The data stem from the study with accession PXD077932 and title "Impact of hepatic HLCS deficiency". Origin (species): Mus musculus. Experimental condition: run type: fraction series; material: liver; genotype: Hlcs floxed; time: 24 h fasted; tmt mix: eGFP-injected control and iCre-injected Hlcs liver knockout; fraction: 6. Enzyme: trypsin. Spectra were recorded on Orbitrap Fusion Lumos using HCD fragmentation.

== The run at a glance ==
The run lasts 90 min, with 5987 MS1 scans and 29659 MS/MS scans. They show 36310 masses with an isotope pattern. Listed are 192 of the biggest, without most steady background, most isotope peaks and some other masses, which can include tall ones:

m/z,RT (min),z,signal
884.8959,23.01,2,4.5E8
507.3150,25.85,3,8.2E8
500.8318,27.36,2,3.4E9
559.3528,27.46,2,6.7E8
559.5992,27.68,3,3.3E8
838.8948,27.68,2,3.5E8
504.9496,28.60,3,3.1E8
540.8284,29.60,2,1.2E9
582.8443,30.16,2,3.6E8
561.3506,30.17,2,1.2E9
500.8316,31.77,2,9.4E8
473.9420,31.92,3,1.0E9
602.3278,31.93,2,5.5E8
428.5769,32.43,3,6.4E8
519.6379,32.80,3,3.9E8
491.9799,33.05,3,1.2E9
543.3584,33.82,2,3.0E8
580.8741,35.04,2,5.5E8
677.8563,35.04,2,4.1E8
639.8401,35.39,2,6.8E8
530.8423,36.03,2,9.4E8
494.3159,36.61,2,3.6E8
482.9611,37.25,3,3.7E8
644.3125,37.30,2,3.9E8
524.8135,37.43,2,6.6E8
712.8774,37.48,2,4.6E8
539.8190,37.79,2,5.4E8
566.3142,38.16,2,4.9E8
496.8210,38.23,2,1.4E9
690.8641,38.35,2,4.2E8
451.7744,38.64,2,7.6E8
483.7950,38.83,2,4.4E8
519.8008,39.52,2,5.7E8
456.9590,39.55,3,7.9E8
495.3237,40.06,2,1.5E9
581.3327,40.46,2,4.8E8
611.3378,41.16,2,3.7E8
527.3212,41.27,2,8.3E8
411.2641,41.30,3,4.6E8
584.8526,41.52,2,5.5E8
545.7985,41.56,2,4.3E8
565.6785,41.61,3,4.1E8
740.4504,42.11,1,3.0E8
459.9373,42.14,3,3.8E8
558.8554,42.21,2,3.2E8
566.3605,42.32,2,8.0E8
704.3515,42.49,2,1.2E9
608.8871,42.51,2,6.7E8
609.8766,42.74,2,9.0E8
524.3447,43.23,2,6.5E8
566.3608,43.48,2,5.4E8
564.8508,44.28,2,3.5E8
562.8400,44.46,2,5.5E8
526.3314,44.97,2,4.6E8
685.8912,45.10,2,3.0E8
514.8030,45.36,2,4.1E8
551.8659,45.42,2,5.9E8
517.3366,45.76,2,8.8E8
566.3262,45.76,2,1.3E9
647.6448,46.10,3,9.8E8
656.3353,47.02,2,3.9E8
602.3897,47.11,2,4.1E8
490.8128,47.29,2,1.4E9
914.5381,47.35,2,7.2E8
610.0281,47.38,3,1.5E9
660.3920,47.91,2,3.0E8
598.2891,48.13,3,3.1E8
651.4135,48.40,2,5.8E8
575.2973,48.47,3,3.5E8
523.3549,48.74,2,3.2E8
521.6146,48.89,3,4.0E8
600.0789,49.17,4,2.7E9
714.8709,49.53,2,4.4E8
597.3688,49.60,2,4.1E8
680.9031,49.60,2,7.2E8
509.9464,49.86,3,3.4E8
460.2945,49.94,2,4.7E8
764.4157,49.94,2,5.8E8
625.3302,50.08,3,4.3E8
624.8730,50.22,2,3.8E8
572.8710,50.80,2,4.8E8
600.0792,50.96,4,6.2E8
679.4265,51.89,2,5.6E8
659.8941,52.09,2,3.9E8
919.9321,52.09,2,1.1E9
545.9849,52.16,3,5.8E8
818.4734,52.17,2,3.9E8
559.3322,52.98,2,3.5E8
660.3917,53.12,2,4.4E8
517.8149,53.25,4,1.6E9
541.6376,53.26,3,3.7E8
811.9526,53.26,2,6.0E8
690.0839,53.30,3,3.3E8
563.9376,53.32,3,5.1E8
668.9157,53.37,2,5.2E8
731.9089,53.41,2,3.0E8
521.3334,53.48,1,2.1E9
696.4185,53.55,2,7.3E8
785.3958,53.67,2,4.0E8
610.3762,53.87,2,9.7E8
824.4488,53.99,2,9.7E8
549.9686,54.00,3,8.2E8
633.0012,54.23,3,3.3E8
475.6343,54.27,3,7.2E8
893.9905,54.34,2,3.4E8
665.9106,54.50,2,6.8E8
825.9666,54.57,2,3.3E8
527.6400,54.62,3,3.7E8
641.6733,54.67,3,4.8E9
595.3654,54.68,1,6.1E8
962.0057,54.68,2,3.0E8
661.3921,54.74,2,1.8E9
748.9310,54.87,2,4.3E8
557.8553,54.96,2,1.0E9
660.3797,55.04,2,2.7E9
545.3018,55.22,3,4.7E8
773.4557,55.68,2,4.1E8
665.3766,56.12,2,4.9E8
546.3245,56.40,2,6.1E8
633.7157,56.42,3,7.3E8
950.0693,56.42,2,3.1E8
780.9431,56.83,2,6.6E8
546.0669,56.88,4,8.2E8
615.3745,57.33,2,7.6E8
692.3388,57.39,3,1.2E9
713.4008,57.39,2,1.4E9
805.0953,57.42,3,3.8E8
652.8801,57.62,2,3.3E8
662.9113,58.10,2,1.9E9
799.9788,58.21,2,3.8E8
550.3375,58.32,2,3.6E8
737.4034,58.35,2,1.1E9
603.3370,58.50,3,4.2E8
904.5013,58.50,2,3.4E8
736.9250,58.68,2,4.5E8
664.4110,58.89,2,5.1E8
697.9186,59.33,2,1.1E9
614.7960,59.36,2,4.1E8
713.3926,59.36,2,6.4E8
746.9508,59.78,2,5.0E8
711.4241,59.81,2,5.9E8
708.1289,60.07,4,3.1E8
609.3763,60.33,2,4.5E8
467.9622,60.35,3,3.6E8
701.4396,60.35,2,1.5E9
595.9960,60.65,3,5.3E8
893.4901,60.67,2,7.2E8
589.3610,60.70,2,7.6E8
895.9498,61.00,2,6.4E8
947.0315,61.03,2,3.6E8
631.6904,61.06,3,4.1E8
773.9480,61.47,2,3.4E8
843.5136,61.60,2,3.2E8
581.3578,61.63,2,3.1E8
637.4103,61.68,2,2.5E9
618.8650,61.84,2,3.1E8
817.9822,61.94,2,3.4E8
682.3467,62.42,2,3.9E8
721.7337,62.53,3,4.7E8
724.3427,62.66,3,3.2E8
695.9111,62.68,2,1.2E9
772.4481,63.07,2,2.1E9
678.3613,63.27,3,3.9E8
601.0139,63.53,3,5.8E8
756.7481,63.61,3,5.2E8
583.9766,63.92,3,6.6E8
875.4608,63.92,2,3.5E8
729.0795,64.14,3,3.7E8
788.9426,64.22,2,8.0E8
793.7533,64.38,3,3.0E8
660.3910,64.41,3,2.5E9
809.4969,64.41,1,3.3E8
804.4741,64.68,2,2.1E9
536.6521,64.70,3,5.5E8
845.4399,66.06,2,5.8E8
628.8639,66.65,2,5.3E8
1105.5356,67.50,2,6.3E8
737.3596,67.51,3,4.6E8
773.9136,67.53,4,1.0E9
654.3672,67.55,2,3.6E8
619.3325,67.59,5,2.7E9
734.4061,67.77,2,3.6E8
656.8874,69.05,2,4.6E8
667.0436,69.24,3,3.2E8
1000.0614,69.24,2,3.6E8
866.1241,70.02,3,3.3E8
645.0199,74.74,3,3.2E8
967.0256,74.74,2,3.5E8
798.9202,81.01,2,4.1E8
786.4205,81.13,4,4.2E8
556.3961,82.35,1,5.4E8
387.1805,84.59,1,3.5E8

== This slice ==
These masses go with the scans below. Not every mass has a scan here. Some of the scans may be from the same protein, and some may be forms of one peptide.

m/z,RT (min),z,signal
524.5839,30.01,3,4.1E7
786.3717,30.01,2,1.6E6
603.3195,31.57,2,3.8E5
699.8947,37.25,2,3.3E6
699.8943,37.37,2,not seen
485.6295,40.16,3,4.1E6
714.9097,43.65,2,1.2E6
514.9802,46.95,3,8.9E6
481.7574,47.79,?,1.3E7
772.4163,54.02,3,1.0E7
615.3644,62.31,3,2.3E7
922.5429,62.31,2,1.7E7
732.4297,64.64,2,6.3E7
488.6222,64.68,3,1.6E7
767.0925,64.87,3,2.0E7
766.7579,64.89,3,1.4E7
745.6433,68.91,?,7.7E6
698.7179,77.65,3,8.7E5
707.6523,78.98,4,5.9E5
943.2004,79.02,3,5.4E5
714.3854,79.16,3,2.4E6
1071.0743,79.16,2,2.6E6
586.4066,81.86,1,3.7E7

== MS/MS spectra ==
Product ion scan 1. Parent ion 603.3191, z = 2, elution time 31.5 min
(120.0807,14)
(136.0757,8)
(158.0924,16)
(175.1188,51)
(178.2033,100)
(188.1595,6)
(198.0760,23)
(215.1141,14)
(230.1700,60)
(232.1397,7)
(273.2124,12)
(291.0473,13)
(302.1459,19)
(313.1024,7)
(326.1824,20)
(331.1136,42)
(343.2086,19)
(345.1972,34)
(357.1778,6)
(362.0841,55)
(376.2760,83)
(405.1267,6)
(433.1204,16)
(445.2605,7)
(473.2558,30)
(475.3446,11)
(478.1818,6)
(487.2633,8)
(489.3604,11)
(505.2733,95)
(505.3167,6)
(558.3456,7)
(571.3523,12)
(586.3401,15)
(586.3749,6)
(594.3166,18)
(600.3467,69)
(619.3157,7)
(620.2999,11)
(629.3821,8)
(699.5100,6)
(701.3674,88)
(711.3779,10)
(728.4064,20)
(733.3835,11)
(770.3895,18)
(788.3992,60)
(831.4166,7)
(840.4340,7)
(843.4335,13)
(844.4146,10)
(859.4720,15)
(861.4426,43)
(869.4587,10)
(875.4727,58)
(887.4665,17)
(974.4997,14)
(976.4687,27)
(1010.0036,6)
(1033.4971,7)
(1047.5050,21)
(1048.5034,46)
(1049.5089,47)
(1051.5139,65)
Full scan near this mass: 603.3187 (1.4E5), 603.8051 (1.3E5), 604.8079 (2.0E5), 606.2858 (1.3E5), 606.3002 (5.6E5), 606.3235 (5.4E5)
Suggested sequence: (+229.16)-DQLDSVSGR 0.99
Source protein: DmX-like protein 2 (Dmxl2, Q8BPN8)
Fragment ions:
505.27  y5
701.37  b4
230.17  whole tag
788.40  b5
175.12  y1
861.44  y8
345.20  b1
473.26  b2
302.15  y3-NH3
770.39  b5-H2O
594.32  parent-H2O²⁺
887.47  b6
158.09  y1-NH3
859.47  a6
586.34  b3
215.11  y2-NH3
974.50  b7
843.43  y8-H2O
620.30  y6
733.38  y7
869.46  b6-H2O
844.41  y8-NH3
487.26  y5-H2O
232.14  y2
558.35  a3
445.26  a2
357.18  internal QLD

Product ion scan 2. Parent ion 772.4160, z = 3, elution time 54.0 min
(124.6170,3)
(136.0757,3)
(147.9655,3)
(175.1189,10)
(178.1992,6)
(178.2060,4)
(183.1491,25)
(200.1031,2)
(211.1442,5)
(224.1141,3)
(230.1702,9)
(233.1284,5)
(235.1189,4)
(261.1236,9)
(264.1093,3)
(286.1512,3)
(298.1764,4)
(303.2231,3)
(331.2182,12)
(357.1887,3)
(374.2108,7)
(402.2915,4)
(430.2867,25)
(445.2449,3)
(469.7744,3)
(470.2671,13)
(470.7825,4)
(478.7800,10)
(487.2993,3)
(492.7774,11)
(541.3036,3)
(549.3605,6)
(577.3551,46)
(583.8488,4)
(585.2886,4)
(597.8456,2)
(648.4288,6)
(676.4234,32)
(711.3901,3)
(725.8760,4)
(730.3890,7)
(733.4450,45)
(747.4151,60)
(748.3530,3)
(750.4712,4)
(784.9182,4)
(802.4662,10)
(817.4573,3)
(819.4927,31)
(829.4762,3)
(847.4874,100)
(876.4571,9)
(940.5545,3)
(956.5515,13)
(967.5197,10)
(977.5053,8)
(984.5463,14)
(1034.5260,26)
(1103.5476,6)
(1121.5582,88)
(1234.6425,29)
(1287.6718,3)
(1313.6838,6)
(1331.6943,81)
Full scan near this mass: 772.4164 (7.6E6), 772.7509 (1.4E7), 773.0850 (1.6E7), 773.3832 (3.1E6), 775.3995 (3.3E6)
Suggested sequence: (+229.16)-TVFVGNHPISGTEPYIAQR 0.99
Source protein: Phospholipid-transporting ATPase 11C (Atp11c, Q9QZW0)
Fragment ions:
847.49  b6
1121.56  y10
1331.69  y12
747.42  y6
577.36  b3
733.45  b5
676.42  b4
819.49  a6
1234.64  y11
1034.53  y9
430.29  b2
183.15  internal PI-CO
984.55  b7
956.55  a7
470.27  y4-NH3
331.22  b1
492.78  b7²⁺
967.52  b7-NH3
175.12  y1
230.17  whole tag
876.46  y7
261.12  internal PY
977.51  y8
730.39  y6-NH3
374.21  y3
549.36  a3
1103.55  y10-H2O
648.43  a4
1313.68  y12-H2O
211.14  internal PI
233.13  internal PY-CO
298.18  internal PIS
784.92  b13²⁺
725.88  y13-H2O²⁺
235.12  internal HP
402.29  a2
585.29  internal PISGTE
487.30  y4
357.19  y3-NH3
303.22  a1
711.39  b12-H2O²⁺
286.15  y2-NH3
829.48  b6-H2O
445.24  internal PYIA
541.30  b8²⁺
136.08  Y immonium
597.85  b9²⁺
200.10  internal AQ

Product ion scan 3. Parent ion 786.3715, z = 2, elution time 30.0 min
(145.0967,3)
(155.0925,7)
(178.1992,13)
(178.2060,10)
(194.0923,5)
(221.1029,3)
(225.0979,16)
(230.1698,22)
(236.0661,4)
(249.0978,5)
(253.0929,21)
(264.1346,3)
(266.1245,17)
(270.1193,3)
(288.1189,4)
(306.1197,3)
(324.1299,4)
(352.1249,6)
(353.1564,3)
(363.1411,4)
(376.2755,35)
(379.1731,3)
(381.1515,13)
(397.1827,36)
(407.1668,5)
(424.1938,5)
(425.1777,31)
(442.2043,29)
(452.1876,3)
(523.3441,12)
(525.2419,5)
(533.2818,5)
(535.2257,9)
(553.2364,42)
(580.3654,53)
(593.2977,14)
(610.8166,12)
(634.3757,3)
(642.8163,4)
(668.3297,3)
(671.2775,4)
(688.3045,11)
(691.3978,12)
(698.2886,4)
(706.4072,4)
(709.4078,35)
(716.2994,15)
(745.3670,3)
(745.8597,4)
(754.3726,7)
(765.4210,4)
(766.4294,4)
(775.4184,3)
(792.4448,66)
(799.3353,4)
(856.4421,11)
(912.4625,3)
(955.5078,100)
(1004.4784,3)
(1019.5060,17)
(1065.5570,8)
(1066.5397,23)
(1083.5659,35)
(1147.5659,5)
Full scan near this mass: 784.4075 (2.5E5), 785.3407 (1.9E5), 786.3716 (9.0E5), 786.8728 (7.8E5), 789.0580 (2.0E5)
Suggested sequence: TADHQYM(+15.99)EGFK(+229.16) 0.99
Source protein: Hsp90 co-chaperone Cdc37 (Cdc37, Q61081)
Fragment ions:
955.51  y6-CH4SO
792.44  y5-CH4SO
580.37  y3
553.24  b5
397.18  a4
1083.57  y7-CH4SO
376.28  y1
709.41  y4
425.18  b4
230.17  whole tag
1019.51  y6
716.30  b6
381.15  internal DHQ
523.34  y2
691.40  y4-H2O
610.82  y8-CH4SO²⁺
688.30  a6
856.44  y5
535.23  b5-H2O
754.37  parent-CH4SO²⁺
525.24  a5
407.17  b4-H2O
1147.57  y7
698.29  b6-H2O
324.13  internal ADH
799.34  b7-CH4SO
288.12  b3
642.82  y8²⁺
145.10  a2
452.19  internal ADHQ

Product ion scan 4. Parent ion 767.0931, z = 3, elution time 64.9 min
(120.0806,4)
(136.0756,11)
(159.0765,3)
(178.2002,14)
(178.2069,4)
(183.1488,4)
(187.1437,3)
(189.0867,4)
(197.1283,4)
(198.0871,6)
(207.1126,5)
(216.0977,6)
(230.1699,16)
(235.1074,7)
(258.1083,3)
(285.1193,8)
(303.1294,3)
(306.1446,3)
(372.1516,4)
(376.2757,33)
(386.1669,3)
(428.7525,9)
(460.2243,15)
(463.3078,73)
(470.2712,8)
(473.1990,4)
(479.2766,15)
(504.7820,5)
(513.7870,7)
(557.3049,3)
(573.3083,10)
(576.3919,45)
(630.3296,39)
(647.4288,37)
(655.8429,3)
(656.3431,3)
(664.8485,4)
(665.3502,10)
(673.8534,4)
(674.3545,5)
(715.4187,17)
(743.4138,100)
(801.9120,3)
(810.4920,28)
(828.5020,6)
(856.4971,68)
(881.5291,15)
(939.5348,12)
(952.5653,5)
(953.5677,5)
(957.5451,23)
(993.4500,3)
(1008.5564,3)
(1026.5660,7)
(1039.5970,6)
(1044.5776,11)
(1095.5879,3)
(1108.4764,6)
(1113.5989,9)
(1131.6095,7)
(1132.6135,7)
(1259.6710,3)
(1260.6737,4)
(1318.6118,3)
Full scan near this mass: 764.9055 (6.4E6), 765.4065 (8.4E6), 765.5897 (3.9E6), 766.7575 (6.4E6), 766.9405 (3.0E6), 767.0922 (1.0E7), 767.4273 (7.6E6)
Suggested sequence: (+229.16)-DDLGLITSSQSAAYAISK(+229.16) isolated at M+1 0.99
Source protein: Solute carrier family 37 (glucose-6-phosphate transporter), member 4 (Slc37a4, A0A1L1SUI3)
Fragment ions:
743.41  b5
463.31  y2
856.50  b6
576.39  y3
630.33  b4
647.43  y4
376.28  y1
810.49  y5
957.55  b7
715.42  a5
230.17  whole tag
460.22  b2
881.53  y6
939.53  b7-H2O
1044.58  b8
136.08  Y immonium
573.31  b3
1113.60  b9-H2O
285.12  internal SSQ-H2O
1132.61  b9 isotope
1131.61  b9
1026.57  b8-H2O
235.11  internal AY
1039.60  y8
216.10  internal SQ
198.09  internal SQ-H2O
828.50  a6
953.57  y7 isotope
952.57  y7
207.11  internal AY-CO
189.09  internal TS
1260.67  b10 isotope
306.14  internal AAY
303.13  internal SSQ
1259.67  b10
159.08  internal SA

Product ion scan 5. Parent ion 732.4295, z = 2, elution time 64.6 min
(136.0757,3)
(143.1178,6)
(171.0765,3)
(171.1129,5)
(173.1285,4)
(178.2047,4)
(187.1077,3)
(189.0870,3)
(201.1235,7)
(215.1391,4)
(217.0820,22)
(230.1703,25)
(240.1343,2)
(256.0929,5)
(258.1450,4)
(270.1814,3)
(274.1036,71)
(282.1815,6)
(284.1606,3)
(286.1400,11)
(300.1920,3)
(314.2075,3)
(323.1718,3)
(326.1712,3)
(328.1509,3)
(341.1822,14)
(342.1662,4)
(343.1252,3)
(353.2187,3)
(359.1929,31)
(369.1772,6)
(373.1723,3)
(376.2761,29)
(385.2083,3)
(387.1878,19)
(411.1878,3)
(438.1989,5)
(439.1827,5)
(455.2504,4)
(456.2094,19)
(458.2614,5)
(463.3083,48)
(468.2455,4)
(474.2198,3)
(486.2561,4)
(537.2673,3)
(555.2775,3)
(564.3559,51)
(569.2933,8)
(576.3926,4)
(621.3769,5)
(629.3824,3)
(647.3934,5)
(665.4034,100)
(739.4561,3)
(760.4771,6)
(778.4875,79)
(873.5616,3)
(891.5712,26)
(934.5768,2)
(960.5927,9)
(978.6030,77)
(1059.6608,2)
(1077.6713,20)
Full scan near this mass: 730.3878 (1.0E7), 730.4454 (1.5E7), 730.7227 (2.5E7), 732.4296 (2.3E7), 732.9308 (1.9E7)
Suggested sequence: TDGLVSLLTTSK(+229.16) 0.99
Source protein: Galactokinase (Galk1, Q9R0N0)
Fragment ions:
665.40  y4
778.49  y5
978.60  y7
274.10  b3
564.36  y3
463.31  y2
359.19  a4
376.28  y1
891.57  y6
230.17  whole tag
217.08  b2
1077.67  y8
387.19  b4
286.14  internal DGL
960.59  y7-H2O
201.12  internal SL
282.18  internal LVS-H2O
760.48  y5-H2O
369.18  b4-H2O
143.12  internal GL-CO
256.09  b3-H2O
171.11  internal GL
647.39  y4-H2O
458.26  a5
468.25  b5-H2O
486.26  b5
173.13  internal SL-CO
215.14  internal LT
555.28  b6-H2O
270.18  internal GLV
300.19  internal LVS
187.11  internal VS
314.21  internal SLL
385.21  internal DGLV
189.09  a2
873.56  y6-H2O
1059.66  y8-H2O

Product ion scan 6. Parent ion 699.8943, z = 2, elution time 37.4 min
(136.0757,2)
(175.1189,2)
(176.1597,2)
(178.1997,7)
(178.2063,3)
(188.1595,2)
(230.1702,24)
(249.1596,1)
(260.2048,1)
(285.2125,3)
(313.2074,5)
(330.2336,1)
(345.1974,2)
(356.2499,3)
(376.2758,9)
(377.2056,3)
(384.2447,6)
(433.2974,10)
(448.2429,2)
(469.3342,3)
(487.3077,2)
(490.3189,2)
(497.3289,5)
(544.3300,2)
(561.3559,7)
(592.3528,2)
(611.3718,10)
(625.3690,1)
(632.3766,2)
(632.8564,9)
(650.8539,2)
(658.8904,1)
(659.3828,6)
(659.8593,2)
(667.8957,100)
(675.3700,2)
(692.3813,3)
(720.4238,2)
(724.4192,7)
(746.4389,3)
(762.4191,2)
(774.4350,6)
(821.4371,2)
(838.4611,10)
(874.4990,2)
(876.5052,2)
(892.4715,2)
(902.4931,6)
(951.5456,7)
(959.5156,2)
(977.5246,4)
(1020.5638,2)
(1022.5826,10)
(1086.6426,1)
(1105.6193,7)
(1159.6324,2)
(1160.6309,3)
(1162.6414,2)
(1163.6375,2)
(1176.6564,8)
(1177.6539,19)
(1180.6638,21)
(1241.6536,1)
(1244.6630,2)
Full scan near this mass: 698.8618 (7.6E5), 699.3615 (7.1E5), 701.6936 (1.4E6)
Suggested sequence: (+229.16)-M(+15.99)ALNYQGK(+229.16) 0.99
Source protein: Phospholipid-transporting ATPase 11C (Atp11c, Q9QZW0)
Fragment ions:
667.90  parent-CH4SO²⁺
230.17  whole tag
433.30  y2
611.37  b4-CH4SO
838.46  y5
1022.58  y7
376.28  y1
561.36  y3
951.55  y6
724.42  y4
384.24  b2-CH4SO
902.49  b6-CH4SO
774.44  b5-CH4SO
497.33  b3-CH4SO
377.21  b1
959.52  b7-CH4SO
448.24  b2
544.33  y3-NH3
136.08  Y immonium
675.37  b4
821.44  y5-NH3

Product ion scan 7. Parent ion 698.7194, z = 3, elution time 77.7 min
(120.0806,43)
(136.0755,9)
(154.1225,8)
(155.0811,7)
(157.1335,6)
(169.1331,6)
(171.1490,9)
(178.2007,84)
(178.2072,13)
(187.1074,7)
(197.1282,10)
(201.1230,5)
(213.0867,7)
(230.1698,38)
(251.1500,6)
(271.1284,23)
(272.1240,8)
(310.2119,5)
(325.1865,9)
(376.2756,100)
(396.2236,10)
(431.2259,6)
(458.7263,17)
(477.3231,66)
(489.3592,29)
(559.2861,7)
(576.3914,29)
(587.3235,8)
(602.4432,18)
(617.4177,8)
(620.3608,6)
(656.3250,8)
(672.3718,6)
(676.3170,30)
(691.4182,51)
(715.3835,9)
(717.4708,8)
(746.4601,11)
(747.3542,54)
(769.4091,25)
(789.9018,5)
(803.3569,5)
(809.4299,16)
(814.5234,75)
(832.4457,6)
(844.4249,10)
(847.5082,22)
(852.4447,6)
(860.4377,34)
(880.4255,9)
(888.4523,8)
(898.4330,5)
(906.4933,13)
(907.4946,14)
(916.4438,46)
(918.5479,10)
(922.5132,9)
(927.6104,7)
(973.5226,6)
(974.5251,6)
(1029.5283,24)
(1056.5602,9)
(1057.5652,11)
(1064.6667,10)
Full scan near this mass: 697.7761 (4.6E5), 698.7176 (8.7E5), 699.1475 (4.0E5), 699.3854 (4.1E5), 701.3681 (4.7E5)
Suggested sequence: (+229.16)-AMEDAILTLC(+57.02)EQLK(+229.16) isolated at M+1 0.99
Source protein: Peroxisomal acyl-coenzyme A oxidase 3 (Acox3, Q9EPL9)
Fragment ions:
376.28  y1
747.35  b5
230.17  whole tag
860.44  b6
676.32  b4
489.36  y2
907.49  y5 isotope
906.49  y5
746.46  y4
1057.57  b8-H2O isotope
1056.56  b8-H2O
617.42  y3
888.45  y13-NH3²⁺
974.53  b7 isotope
832.45  a6
973.52  b7

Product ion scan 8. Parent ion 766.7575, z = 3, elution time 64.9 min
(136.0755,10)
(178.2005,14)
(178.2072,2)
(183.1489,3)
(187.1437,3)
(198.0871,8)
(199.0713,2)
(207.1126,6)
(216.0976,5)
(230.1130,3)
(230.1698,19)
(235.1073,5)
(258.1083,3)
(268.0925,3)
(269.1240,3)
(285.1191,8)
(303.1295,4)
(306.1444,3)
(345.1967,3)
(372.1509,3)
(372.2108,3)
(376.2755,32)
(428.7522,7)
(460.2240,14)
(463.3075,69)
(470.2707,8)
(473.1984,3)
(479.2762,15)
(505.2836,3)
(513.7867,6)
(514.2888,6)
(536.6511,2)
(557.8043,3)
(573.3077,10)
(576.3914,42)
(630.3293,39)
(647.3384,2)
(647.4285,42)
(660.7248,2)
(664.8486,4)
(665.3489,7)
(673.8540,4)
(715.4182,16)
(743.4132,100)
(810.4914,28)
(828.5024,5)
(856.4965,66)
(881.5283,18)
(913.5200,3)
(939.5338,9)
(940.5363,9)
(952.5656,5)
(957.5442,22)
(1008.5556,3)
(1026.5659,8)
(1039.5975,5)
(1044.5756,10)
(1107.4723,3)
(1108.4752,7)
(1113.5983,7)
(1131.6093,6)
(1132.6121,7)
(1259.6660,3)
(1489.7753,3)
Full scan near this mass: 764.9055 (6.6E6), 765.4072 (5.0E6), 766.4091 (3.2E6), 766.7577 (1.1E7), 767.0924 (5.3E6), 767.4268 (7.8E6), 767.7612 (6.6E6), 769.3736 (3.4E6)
Suggested sequence: (+229.16)-DDLGLITSSQSAAYAISK(+229.16) 0.99
Source protein: Solute carrier family 37 (glucose-6-phosphate transporter), member 4 (Slc37a4, A0A1L1SUI3)
Fragment ions:
743.41  b5
463.31  y2
856.50  b6
647.43  y4
576.39  y3
630.33  b4
376.28  y1
810.49  y5
957.54  b7
230.17  whole tag
881.53  y6
715.42  a5
460.22  b2
1044.58  b8
136.08  Y immonium
573.31  b3
940.54  b7-H2O isotope
939.53  b7-H2O
285.12  internal SSQ-H2O
1026.57  b8-H2O
198.09  internal SQ-H2O
1113.60  b9-H2O
1132.61  b9 isotope
1131.61  b9
207.11  internal AY-CO
235.11  internal AY
952.57  y7
1039.60  y8
216.10  internal SQ
828.50  a6
303.13  internal SSQ
230.11  internal SAA
306.14  internal AAY
345.20  b1
1259.67  b10

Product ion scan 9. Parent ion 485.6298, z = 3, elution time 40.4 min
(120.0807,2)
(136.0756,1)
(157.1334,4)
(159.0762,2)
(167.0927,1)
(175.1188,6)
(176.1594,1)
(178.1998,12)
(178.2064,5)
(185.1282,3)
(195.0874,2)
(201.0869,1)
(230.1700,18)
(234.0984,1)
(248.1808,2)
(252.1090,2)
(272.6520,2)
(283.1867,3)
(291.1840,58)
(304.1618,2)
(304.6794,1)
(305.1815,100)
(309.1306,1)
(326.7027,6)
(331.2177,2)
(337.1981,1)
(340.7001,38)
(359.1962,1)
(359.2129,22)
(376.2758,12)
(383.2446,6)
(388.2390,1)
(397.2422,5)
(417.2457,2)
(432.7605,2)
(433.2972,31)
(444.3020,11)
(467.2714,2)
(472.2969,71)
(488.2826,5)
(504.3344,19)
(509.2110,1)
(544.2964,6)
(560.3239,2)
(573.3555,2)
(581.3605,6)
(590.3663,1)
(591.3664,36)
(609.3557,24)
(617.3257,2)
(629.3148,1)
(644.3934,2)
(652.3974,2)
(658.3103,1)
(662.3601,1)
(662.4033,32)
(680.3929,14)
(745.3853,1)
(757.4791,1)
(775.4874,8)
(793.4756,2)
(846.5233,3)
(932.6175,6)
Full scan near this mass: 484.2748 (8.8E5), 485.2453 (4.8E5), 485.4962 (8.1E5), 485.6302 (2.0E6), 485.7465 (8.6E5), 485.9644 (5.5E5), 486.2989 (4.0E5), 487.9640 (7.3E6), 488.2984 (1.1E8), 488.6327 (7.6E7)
Suggested sequence: (+229.16)-EIHALASAGK(+229.16) 0.99
Source protein: Peroxisomal acyl-coenzyme A oxidase 3 (Acox3, Q9EPL9)
Fragment ions:
305.18  b3²⁺
472.30  b2
340.70  b4²⁺
591.37  y4
662.40  y5
433.30  y2
609.36  b3
359.21  b1
504.33  y3
230.17  whole tag
680.39  b4
376.28  y1
444.30  a2
775.49  y6
581.36  a3
397.24  b5²⁺
157.13  internal AL-CO
185.13  internal AL
846.52  y7
331.22  a1
644.39  y5-H2O
652.40  a4
793.48  b5
432.76  b6²⁺
573.36  y4-H2O
467.27  b7-H2O²⁺
159.08  internal AS
388.24  b5-H2O²⁺
757.48  y6-H2O

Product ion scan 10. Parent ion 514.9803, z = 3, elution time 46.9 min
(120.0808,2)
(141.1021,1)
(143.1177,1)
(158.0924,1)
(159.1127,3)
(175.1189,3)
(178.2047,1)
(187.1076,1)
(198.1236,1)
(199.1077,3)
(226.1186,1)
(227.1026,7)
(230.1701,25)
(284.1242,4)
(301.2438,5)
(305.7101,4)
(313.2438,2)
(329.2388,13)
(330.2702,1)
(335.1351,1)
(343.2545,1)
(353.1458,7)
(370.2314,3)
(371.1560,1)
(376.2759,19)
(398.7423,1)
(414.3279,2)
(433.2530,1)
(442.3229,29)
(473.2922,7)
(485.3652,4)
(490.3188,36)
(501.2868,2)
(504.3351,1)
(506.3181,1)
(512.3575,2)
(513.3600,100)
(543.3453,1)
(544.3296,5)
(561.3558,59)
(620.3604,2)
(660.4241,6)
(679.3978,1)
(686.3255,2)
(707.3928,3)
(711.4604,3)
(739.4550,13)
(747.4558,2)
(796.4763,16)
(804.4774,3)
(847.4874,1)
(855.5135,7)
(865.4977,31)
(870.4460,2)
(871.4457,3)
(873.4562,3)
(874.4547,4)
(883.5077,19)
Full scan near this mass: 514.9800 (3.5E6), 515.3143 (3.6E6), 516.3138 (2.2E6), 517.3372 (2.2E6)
Suggested sequence: (+229.16)-VLAPEGSVANK(+229.16) 0.99
Source protein: Ras GTPase-activating protein-binding protein 1 (G3bp1, P97855)
Fragment ions:
513.36  b3
561.36  y3
490.32  y2
865.50  b7-H2O
442.32  b2
230.17  whole tag
883.51  b7
376.28  y1
796.48  b6
739.46  b5
329.24  b1
855.51  a7
473.29  y2-NH3
227.10  internal PE
660.42  y4
301.24  a1
544.33  y3-NH3
284.12  internal PEG
485.37  a3
159.11  internal SV-CO
711.46  a5
804.48  y6
199.11  internal PE-CO
414.33  a2
747.46  y5
543.35  y3-H2O
371.16  internal PEGS
187.11  internal SV

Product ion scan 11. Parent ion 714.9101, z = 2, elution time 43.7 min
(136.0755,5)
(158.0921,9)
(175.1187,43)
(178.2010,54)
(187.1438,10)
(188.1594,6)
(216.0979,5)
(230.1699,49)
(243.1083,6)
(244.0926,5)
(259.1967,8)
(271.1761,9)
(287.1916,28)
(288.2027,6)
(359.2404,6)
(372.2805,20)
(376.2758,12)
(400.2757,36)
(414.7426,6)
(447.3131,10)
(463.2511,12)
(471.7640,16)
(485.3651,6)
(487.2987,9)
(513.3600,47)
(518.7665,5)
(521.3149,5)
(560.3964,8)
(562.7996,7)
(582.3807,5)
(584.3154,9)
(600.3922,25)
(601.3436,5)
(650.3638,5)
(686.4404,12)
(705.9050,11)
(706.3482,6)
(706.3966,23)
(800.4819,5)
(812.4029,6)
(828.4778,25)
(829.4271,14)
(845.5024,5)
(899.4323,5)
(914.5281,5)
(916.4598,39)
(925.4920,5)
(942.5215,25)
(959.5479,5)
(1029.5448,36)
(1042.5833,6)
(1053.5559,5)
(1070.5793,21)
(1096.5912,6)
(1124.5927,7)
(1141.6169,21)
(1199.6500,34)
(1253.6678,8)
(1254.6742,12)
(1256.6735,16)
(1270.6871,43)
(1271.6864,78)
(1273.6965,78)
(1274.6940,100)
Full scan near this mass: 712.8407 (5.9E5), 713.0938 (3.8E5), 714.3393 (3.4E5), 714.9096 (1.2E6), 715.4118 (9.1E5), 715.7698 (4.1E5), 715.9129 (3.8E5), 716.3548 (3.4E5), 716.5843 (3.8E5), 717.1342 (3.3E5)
Suggested sequence: (+229.16)-GLLSNNNQALR 0.99
Source protein: Ras GTPase-activating protein-binding protein 1 (G3bp1, P97855)
Fragment ions:
230.17  whole tag
513.36  b3
175.12  y1
916.46  y8
400.28  b2
1029.54  y9
287.19  b1
828.48  b6
942.52  b7
600.39  b4
706.40  parent-NH3²⁺
1070.58  b8
1141.62  b9
372.28  a2
829.43  y7
705.91  parent-H2O²⁺
271.18  y2-NH3
487.30  y4
158.09  y1-NH3
584.32  y5-NH3
259.20  a1
1124.59  b9-NH3
359.24  y3
812.40  y7-NH3
288.20  y2
485.37  a3
243.11  internal NQ
1042.58  a8
601.34  y5
899.43  y8-NH3
582.38  b4-H2O
1053.56  b8-NH3
925.49  b7-NH3
914.53  a7
800.48  a6

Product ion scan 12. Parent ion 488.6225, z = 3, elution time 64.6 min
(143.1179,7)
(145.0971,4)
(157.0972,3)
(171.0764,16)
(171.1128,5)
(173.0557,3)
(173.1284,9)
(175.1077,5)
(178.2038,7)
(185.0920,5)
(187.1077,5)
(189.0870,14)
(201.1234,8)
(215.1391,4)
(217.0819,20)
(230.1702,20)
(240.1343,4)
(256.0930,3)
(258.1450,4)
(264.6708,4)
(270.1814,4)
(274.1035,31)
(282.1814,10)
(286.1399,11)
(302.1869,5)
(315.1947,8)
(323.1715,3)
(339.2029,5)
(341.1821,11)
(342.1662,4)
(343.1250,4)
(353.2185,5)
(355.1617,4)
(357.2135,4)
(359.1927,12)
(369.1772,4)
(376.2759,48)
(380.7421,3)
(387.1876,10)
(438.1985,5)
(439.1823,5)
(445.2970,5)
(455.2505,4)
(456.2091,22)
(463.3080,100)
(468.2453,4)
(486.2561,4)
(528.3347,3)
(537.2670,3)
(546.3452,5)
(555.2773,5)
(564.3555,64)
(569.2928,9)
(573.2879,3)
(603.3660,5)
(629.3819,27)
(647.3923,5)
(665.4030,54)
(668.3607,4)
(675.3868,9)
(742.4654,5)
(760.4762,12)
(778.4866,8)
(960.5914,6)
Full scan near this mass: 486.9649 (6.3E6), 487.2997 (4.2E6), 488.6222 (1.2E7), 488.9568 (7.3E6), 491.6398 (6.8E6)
Same neutral mass as scan 5, at another charge and at about the same time. The peaks in common include scan 5's b3, b4, b5, y1, y2, y3, y4 and y5.
Suggested sequence: TDGLVSLLTTSK(+229.16) 0.99
Source protein: Galactokinase (Galk1, Q9R0N0)
Fragment ions:
463.31  y2
564.36  y3
665.40  y4
376.28  y1
274.10  b3
230.17  whole tag
217.08  b2
189.09  a2
760.48  y5-H2O
359.19  a4
286.14  internal DGL
387.19  b4
173.13  internal SL-CO
778.49  y5
201.12  internal SL
143.12  internal GL-CO
960.59  y7-H2O
555.28  b6-H2O
445.30  y2-H2O
546.35  y3-H2O
171.11  internal GL
187.11  internal VS
647.39  y4-H2O
468.25  b5-H2O
369.18  b4-H2O
215.14  internal LT
270.18  internal GLV
486.26  b5
668.36  b7-H2O
357.21  internal GLVS
256.09  b3-H2O
573.29  b6
173.06  internal DG
380.74  y5-H2O²⁺

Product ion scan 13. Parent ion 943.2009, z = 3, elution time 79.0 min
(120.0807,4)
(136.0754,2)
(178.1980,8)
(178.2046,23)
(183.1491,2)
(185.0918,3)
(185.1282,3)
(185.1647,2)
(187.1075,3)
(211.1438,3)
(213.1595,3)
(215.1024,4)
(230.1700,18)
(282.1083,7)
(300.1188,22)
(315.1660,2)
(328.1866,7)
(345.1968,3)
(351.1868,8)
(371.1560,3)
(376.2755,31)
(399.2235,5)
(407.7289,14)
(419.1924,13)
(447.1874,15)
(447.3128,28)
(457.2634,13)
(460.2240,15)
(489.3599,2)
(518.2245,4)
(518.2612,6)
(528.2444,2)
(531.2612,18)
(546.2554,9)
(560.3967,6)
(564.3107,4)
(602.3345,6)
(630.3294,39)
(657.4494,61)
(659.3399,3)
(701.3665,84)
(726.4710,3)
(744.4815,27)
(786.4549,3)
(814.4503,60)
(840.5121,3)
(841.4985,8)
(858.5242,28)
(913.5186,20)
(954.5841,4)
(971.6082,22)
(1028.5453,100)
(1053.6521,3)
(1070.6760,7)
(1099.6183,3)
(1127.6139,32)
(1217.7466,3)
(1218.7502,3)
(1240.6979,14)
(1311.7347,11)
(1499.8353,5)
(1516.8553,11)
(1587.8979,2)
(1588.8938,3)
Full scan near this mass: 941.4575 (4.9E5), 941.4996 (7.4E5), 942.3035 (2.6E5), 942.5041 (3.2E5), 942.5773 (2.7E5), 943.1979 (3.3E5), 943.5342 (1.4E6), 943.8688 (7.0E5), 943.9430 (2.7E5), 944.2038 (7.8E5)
Suggested sequence: (+229.16)-DDAVALVDVIAPSDFVLNSPIAK(+229.16) 0.99
Source protein: Peroxisomal acyl-coenzyme A oxidase 3 (Acox3, Q9EPL9)
Fragment ions:
1028.55  b8
701.37  b5
657.45  y4
814.45  b6
630.33  b4
1127.61  b9
376.28  y1
447.31  y2
858.52  y6
744.48  y5
300.12  internal PSD
971.61  y7
913.52  b7
230.17  whole tag
531.26  b3
460.22  b2
447.19  internal PSDF
1240.70  b10
1516.86  y12
1311.73  b11
546.26  internal PSDFV
841.50  y6-NH3
328.19  internal LVD
282.11  internal PSD-H2O
1070.68  y8
602.33  a4
560.40  y3
399.22  internal ALVD
1499.84  y12-NH3
954.58  y7-NH3
120.08  F immonium
215.10  internal VD
786.45  a6
726.47  y5-H2O
1053.65  y8-NH3
185.09  internal PS
659.34  internal PSDFVL
840.51  y6-H2O
1218.75  y9 isotope
1588.89  y13 isotope
1217.75  y9
211.14  internal PI
1099.62  a9
371.16  internal APSD
345.20  b1
187.11  internal VD-CO
213.16  internal LV
185.13  internal AL
315.17  internal LNS
183.15  internal PI-CO
1587.90  y13
185.16  internal LV-CO

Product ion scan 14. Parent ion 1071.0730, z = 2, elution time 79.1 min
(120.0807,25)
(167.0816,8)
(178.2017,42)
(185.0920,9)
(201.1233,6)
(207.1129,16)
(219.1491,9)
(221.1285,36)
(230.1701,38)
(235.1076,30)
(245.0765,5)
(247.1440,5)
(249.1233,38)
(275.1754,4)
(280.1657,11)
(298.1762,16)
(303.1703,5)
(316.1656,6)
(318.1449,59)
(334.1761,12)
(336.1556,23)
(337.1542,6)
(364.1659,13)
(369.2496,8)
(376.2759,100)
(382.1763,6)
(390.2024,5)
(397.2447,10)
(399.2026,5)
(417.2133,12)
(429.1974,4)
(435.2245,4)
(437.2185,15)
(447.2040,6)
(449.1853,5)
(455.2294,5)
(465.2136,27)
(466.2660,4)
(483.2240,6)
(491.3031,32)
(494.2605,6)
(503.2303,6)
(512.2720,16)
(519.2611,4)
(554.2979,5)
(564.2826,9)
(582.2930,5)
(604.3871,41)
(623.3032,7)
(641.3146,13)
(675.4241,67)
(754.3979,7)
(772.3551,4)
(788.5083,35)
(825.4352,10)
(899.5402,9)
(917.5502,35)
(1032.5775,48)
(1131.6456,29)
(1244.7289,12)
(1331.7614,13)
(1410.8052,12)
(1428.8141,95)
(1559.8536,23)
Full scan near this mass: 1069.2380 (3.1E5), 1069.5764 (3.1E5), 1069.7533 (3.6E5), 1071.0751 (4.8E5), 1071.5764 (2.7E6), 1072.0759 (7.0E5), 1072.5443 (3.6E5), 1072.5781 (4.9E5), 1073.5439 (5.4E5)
Suggested sequence: TFSFVMPSLVDEIALDK(+229.16) 0.99
Source protein: Solute carrier family 37 (glucose-6-phosphate transporter), member 4 (Slc37a4, A0A1L1SUI3)
Fragment ions:
376.28  y1
1428.81  y11
675.42  y4
318.14  b3-H2O
1032.58  y7
604.39  y3
230.17  whole tag
249.12  b2
221.13  a2
788.51  y5
917.55  y6
491.30  y2
235.11  internal FS
1131.65  y8
465.21  b4-H2O
120.08  F immonium
1559.85  y12
336.16  b3
298.18  internal PSL
207.11  internal FS-CO
512.27  internal PSLVD
641.31  internal PSLVDE
364.17  internal FSF-H2O
1331.76  y10
334.18  internal SFV
1244.73  y9
1410.81  y11-H2O
280.17  internal PSL-H2O
397.24  internal PSLV
899.54  y6-H2O
564.28  b5-H2O
185.09  internal PS
219.15  internal FV-CO
167.08  internal PS-H2O
483.22  b4
316.17  internal SFV-H2O
382.18  internal FSF
201.12  internal SL
247.14  internal FV
582.29  b5
455.23  a4
245.08  internal DE
554.30  a5
429.20  internal DEIA

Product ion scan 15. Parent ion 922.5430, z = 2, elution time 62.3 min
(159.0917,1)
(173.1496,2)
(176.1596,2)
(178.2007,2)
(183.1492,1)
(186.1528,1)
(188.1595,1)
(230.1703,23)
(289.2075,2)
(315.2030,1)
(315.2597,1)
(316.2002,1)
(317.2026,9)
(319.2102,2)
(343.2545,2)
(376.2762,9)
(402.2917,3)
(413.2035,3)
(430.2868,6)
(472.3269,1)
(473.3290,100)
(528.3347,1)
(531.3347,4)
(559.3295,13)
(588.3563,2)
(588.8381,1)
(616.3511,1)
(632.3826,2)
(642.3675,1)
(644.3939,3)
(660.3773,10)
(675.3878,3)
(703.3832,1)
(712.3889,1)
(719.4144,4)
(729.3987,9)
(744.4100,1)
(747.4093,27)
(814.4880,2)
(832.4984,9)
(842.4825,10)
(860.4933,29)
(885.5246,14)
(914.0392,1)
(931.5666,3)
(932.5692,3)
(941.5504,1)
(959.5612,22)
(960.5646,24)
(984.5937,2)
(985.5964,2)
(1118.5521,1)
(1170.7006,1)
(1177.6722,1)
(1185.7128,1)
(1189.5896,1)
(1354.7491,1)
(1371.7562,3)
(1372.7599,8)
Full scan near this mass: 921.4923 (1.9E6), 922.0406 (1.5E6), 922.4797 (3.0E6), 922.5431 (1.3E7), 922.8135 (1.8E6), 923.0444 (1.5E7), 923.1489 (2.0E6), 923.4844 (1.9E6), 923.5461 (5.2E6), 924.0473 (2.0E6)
Suggested sequence: (+229.16)-SLETSLVPLSDPK(+229.16) 0.99
Source protein: Galactokinase (Galk1, Q9R0N0)
Fragment ions:
473.33  y2
860.49  b6
747.41  b5
960.56  b7 isotope
230.17  whole tag
959.56  b7
885.52  y6
559.33  b3
842.48  b6-H2O
660.38  b4
317.20  b1
376.28  y1
729.40  b5-H2O
832.50  a6
430.29  b2
719.41  a5
531.33  a3
675.39  y4
932.57  a7 isotope
402.29  a2
931.57  a7
413.20  internal PLSD
1371.76  b11
289.21  a1
985.60  y7 isotope
984.59  y7
632.38  a4
588.36  y3
941.55  b7-H2O
642.37  b4-H2O

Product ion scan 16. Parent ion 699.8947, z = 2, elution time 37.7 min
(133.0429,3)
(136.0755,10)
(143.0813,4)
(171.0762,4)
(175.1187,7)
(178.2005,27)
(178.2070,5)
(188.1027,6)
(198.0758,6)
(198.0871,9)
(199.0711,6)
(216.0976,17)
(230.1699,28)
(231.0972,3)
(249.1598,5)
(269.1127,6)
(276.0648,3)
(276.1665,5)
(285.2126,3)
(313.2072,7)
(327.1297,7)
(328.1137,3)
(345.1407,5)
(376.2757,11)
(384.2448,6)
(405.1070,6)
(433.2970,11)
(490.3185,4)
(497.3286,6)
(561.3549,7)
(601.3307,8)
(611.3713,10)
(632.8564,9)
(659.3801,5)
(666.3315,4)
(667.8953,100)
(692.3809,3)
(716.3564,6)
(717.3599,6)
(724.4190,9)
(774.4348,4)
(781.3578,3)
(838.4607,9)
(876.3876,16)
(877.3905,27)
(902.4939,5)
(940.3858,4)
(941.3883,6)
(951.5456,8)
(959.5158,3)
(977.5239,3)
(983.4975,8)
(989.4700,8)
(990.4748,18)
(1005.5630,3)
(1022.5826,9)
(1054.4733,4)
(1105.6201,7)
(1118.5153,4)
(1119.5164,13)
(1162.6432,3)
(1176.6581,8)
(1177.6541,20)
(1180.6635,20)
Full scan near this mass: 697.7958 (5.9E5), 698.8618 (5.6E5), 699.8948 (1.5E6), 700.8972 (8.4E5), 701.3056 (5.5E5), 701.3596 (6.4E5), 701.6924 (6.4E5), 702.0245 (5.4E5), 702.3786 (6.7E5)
The same precursor as scan 6 and at about the same time. The peaks in common include scan 6's y1, y2, y3, y4, y5, y6 and y7.
Suggested sequence: (+229.16)-M(+15.99)ALNYQGK(+229.16) 0.90
Source protein: Phospholipid-transporting ATPase 11C (Atp11c, Q9QZW0)
Fragment ions:
667.90  parent-CH4SO²⁺
230.17  whole tag
376.28  y1
433.30  y2
136.08  Y immonium
611.37  b4-CH4SO
838.46  y5
724.42  y4
1022.58  y7
951.55  y6
561.35  y3
384.24  b2-CH4SO
497.33  b3-CH4SO
902.49  b6-CH4SO
774.43  b5-CH4SO
959.52  b7-CH4SO
1005.56  y7-NH3

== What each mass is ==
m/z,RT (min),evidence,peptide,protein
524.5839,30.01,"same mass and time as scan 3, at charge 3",TADHQYM(+15.99)EGFK(+229.16),Cdc37
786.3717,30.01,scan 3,TADHQYM(+15.99)EGFK(+229.16),Cdc37
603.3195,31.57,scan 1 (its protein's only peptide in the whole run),(+229.16)-DQLDSVSGR,Dmxl2 (rests on one peptide)
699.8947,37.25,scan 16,(+229.16)-M(+15.99)ALNYQGK(+229.16),Atp11c
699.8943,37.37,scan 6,(+229.16)-M(+15.99)ALNYQGK(+229.16),Atp11c
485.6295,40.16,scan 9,(+229.16)-EIHALASAGK(+229.16),Acox3
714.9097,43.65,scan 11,(+229.16)-GLLSNNNQALR,G3bp1
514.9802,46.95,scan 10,(+229.16)-VLAPEGSVANK(+229.16),G3bp1
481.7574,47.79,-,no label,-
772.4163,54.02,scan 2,(+229.16)-TVFVGNHPISGTEPYIAQR,Atp11c
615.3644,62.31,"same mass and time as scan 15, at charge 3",(+229.16)-SLETSLVPLSDPK(+229.16),Galk1
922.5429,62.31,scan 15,(+229.16)-SLETSLVPLSDPK(+229.16),Galk1
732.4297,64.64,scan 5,TDGLVSLLTTSK(+229.16),Galk1
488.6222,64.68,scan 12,TDGLVSLLTTSK(+229.16),Galk1
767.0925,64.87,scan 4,(+229.16)-DDLGLITSSQSAAYAISK(+229.16) isolated at M+1,Slc37a4
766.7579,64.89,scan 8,(+229.16)-DDLGLITSSQSAAYAISK(+229.16),Slc37a4
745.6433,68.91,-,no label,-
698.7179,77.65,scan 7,(+229.16)-AMEDAILTLC(+57.02)EQLK(+229.16) isolated at M+1,Acox3
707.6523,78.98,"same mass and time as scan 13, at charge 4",(+229.16)-DDAVALVDVIAPSDFVLNSPIAK(+229.16),Acox3
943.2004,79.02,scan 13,(+229.16)-DDAVALVDVIAPSDFVLNSPIAK(+229.16),Acox3
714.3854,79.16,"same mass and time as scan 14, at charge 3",TFSFVMPSLVDEIALDK(+229.16),Slc37a4
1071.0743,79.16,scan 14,TFSFVMPSLVDEIALDK(+229.16),Slc37a4
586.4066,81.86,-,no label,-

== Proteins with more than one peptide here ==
- Scans 2, 6 and 16: 2 peptides of Phospholipid-transporting ATPase 11C (Atp11c, Q9QZW0). These scans cover residues 21-39 and 270-277 of its 1129 residues.
- Scans 4, 8 and 14: 2 peptides of Solute carrier family 37 (glucose-6-phosphate transporter), member 4 (Slc37a4, A0A1L1SUI3). These scans cover residues 30-64 of its 450 residues.
- Scans 5, 12 and 15: 2 peptides of Galactokinase (Galk1, Q9R0N0). These scans cover residues 69-80 and 205-217 of its 392 residues.
- Scans 7, 9 and 13: 3 peptides of Peroxisomal acyl-coenzyme A oxidase 3 (Acox3, Q9EPL9). These scans cover residues 399-408 and 621-657 of its 700 residues.
- Scans 10 and 11: 2 peptides of Ras GTPase-activating protein-binding protein 1 (G3bp1, P97855). These scans cover residues 96-106 and 113-123 of its 465 residues.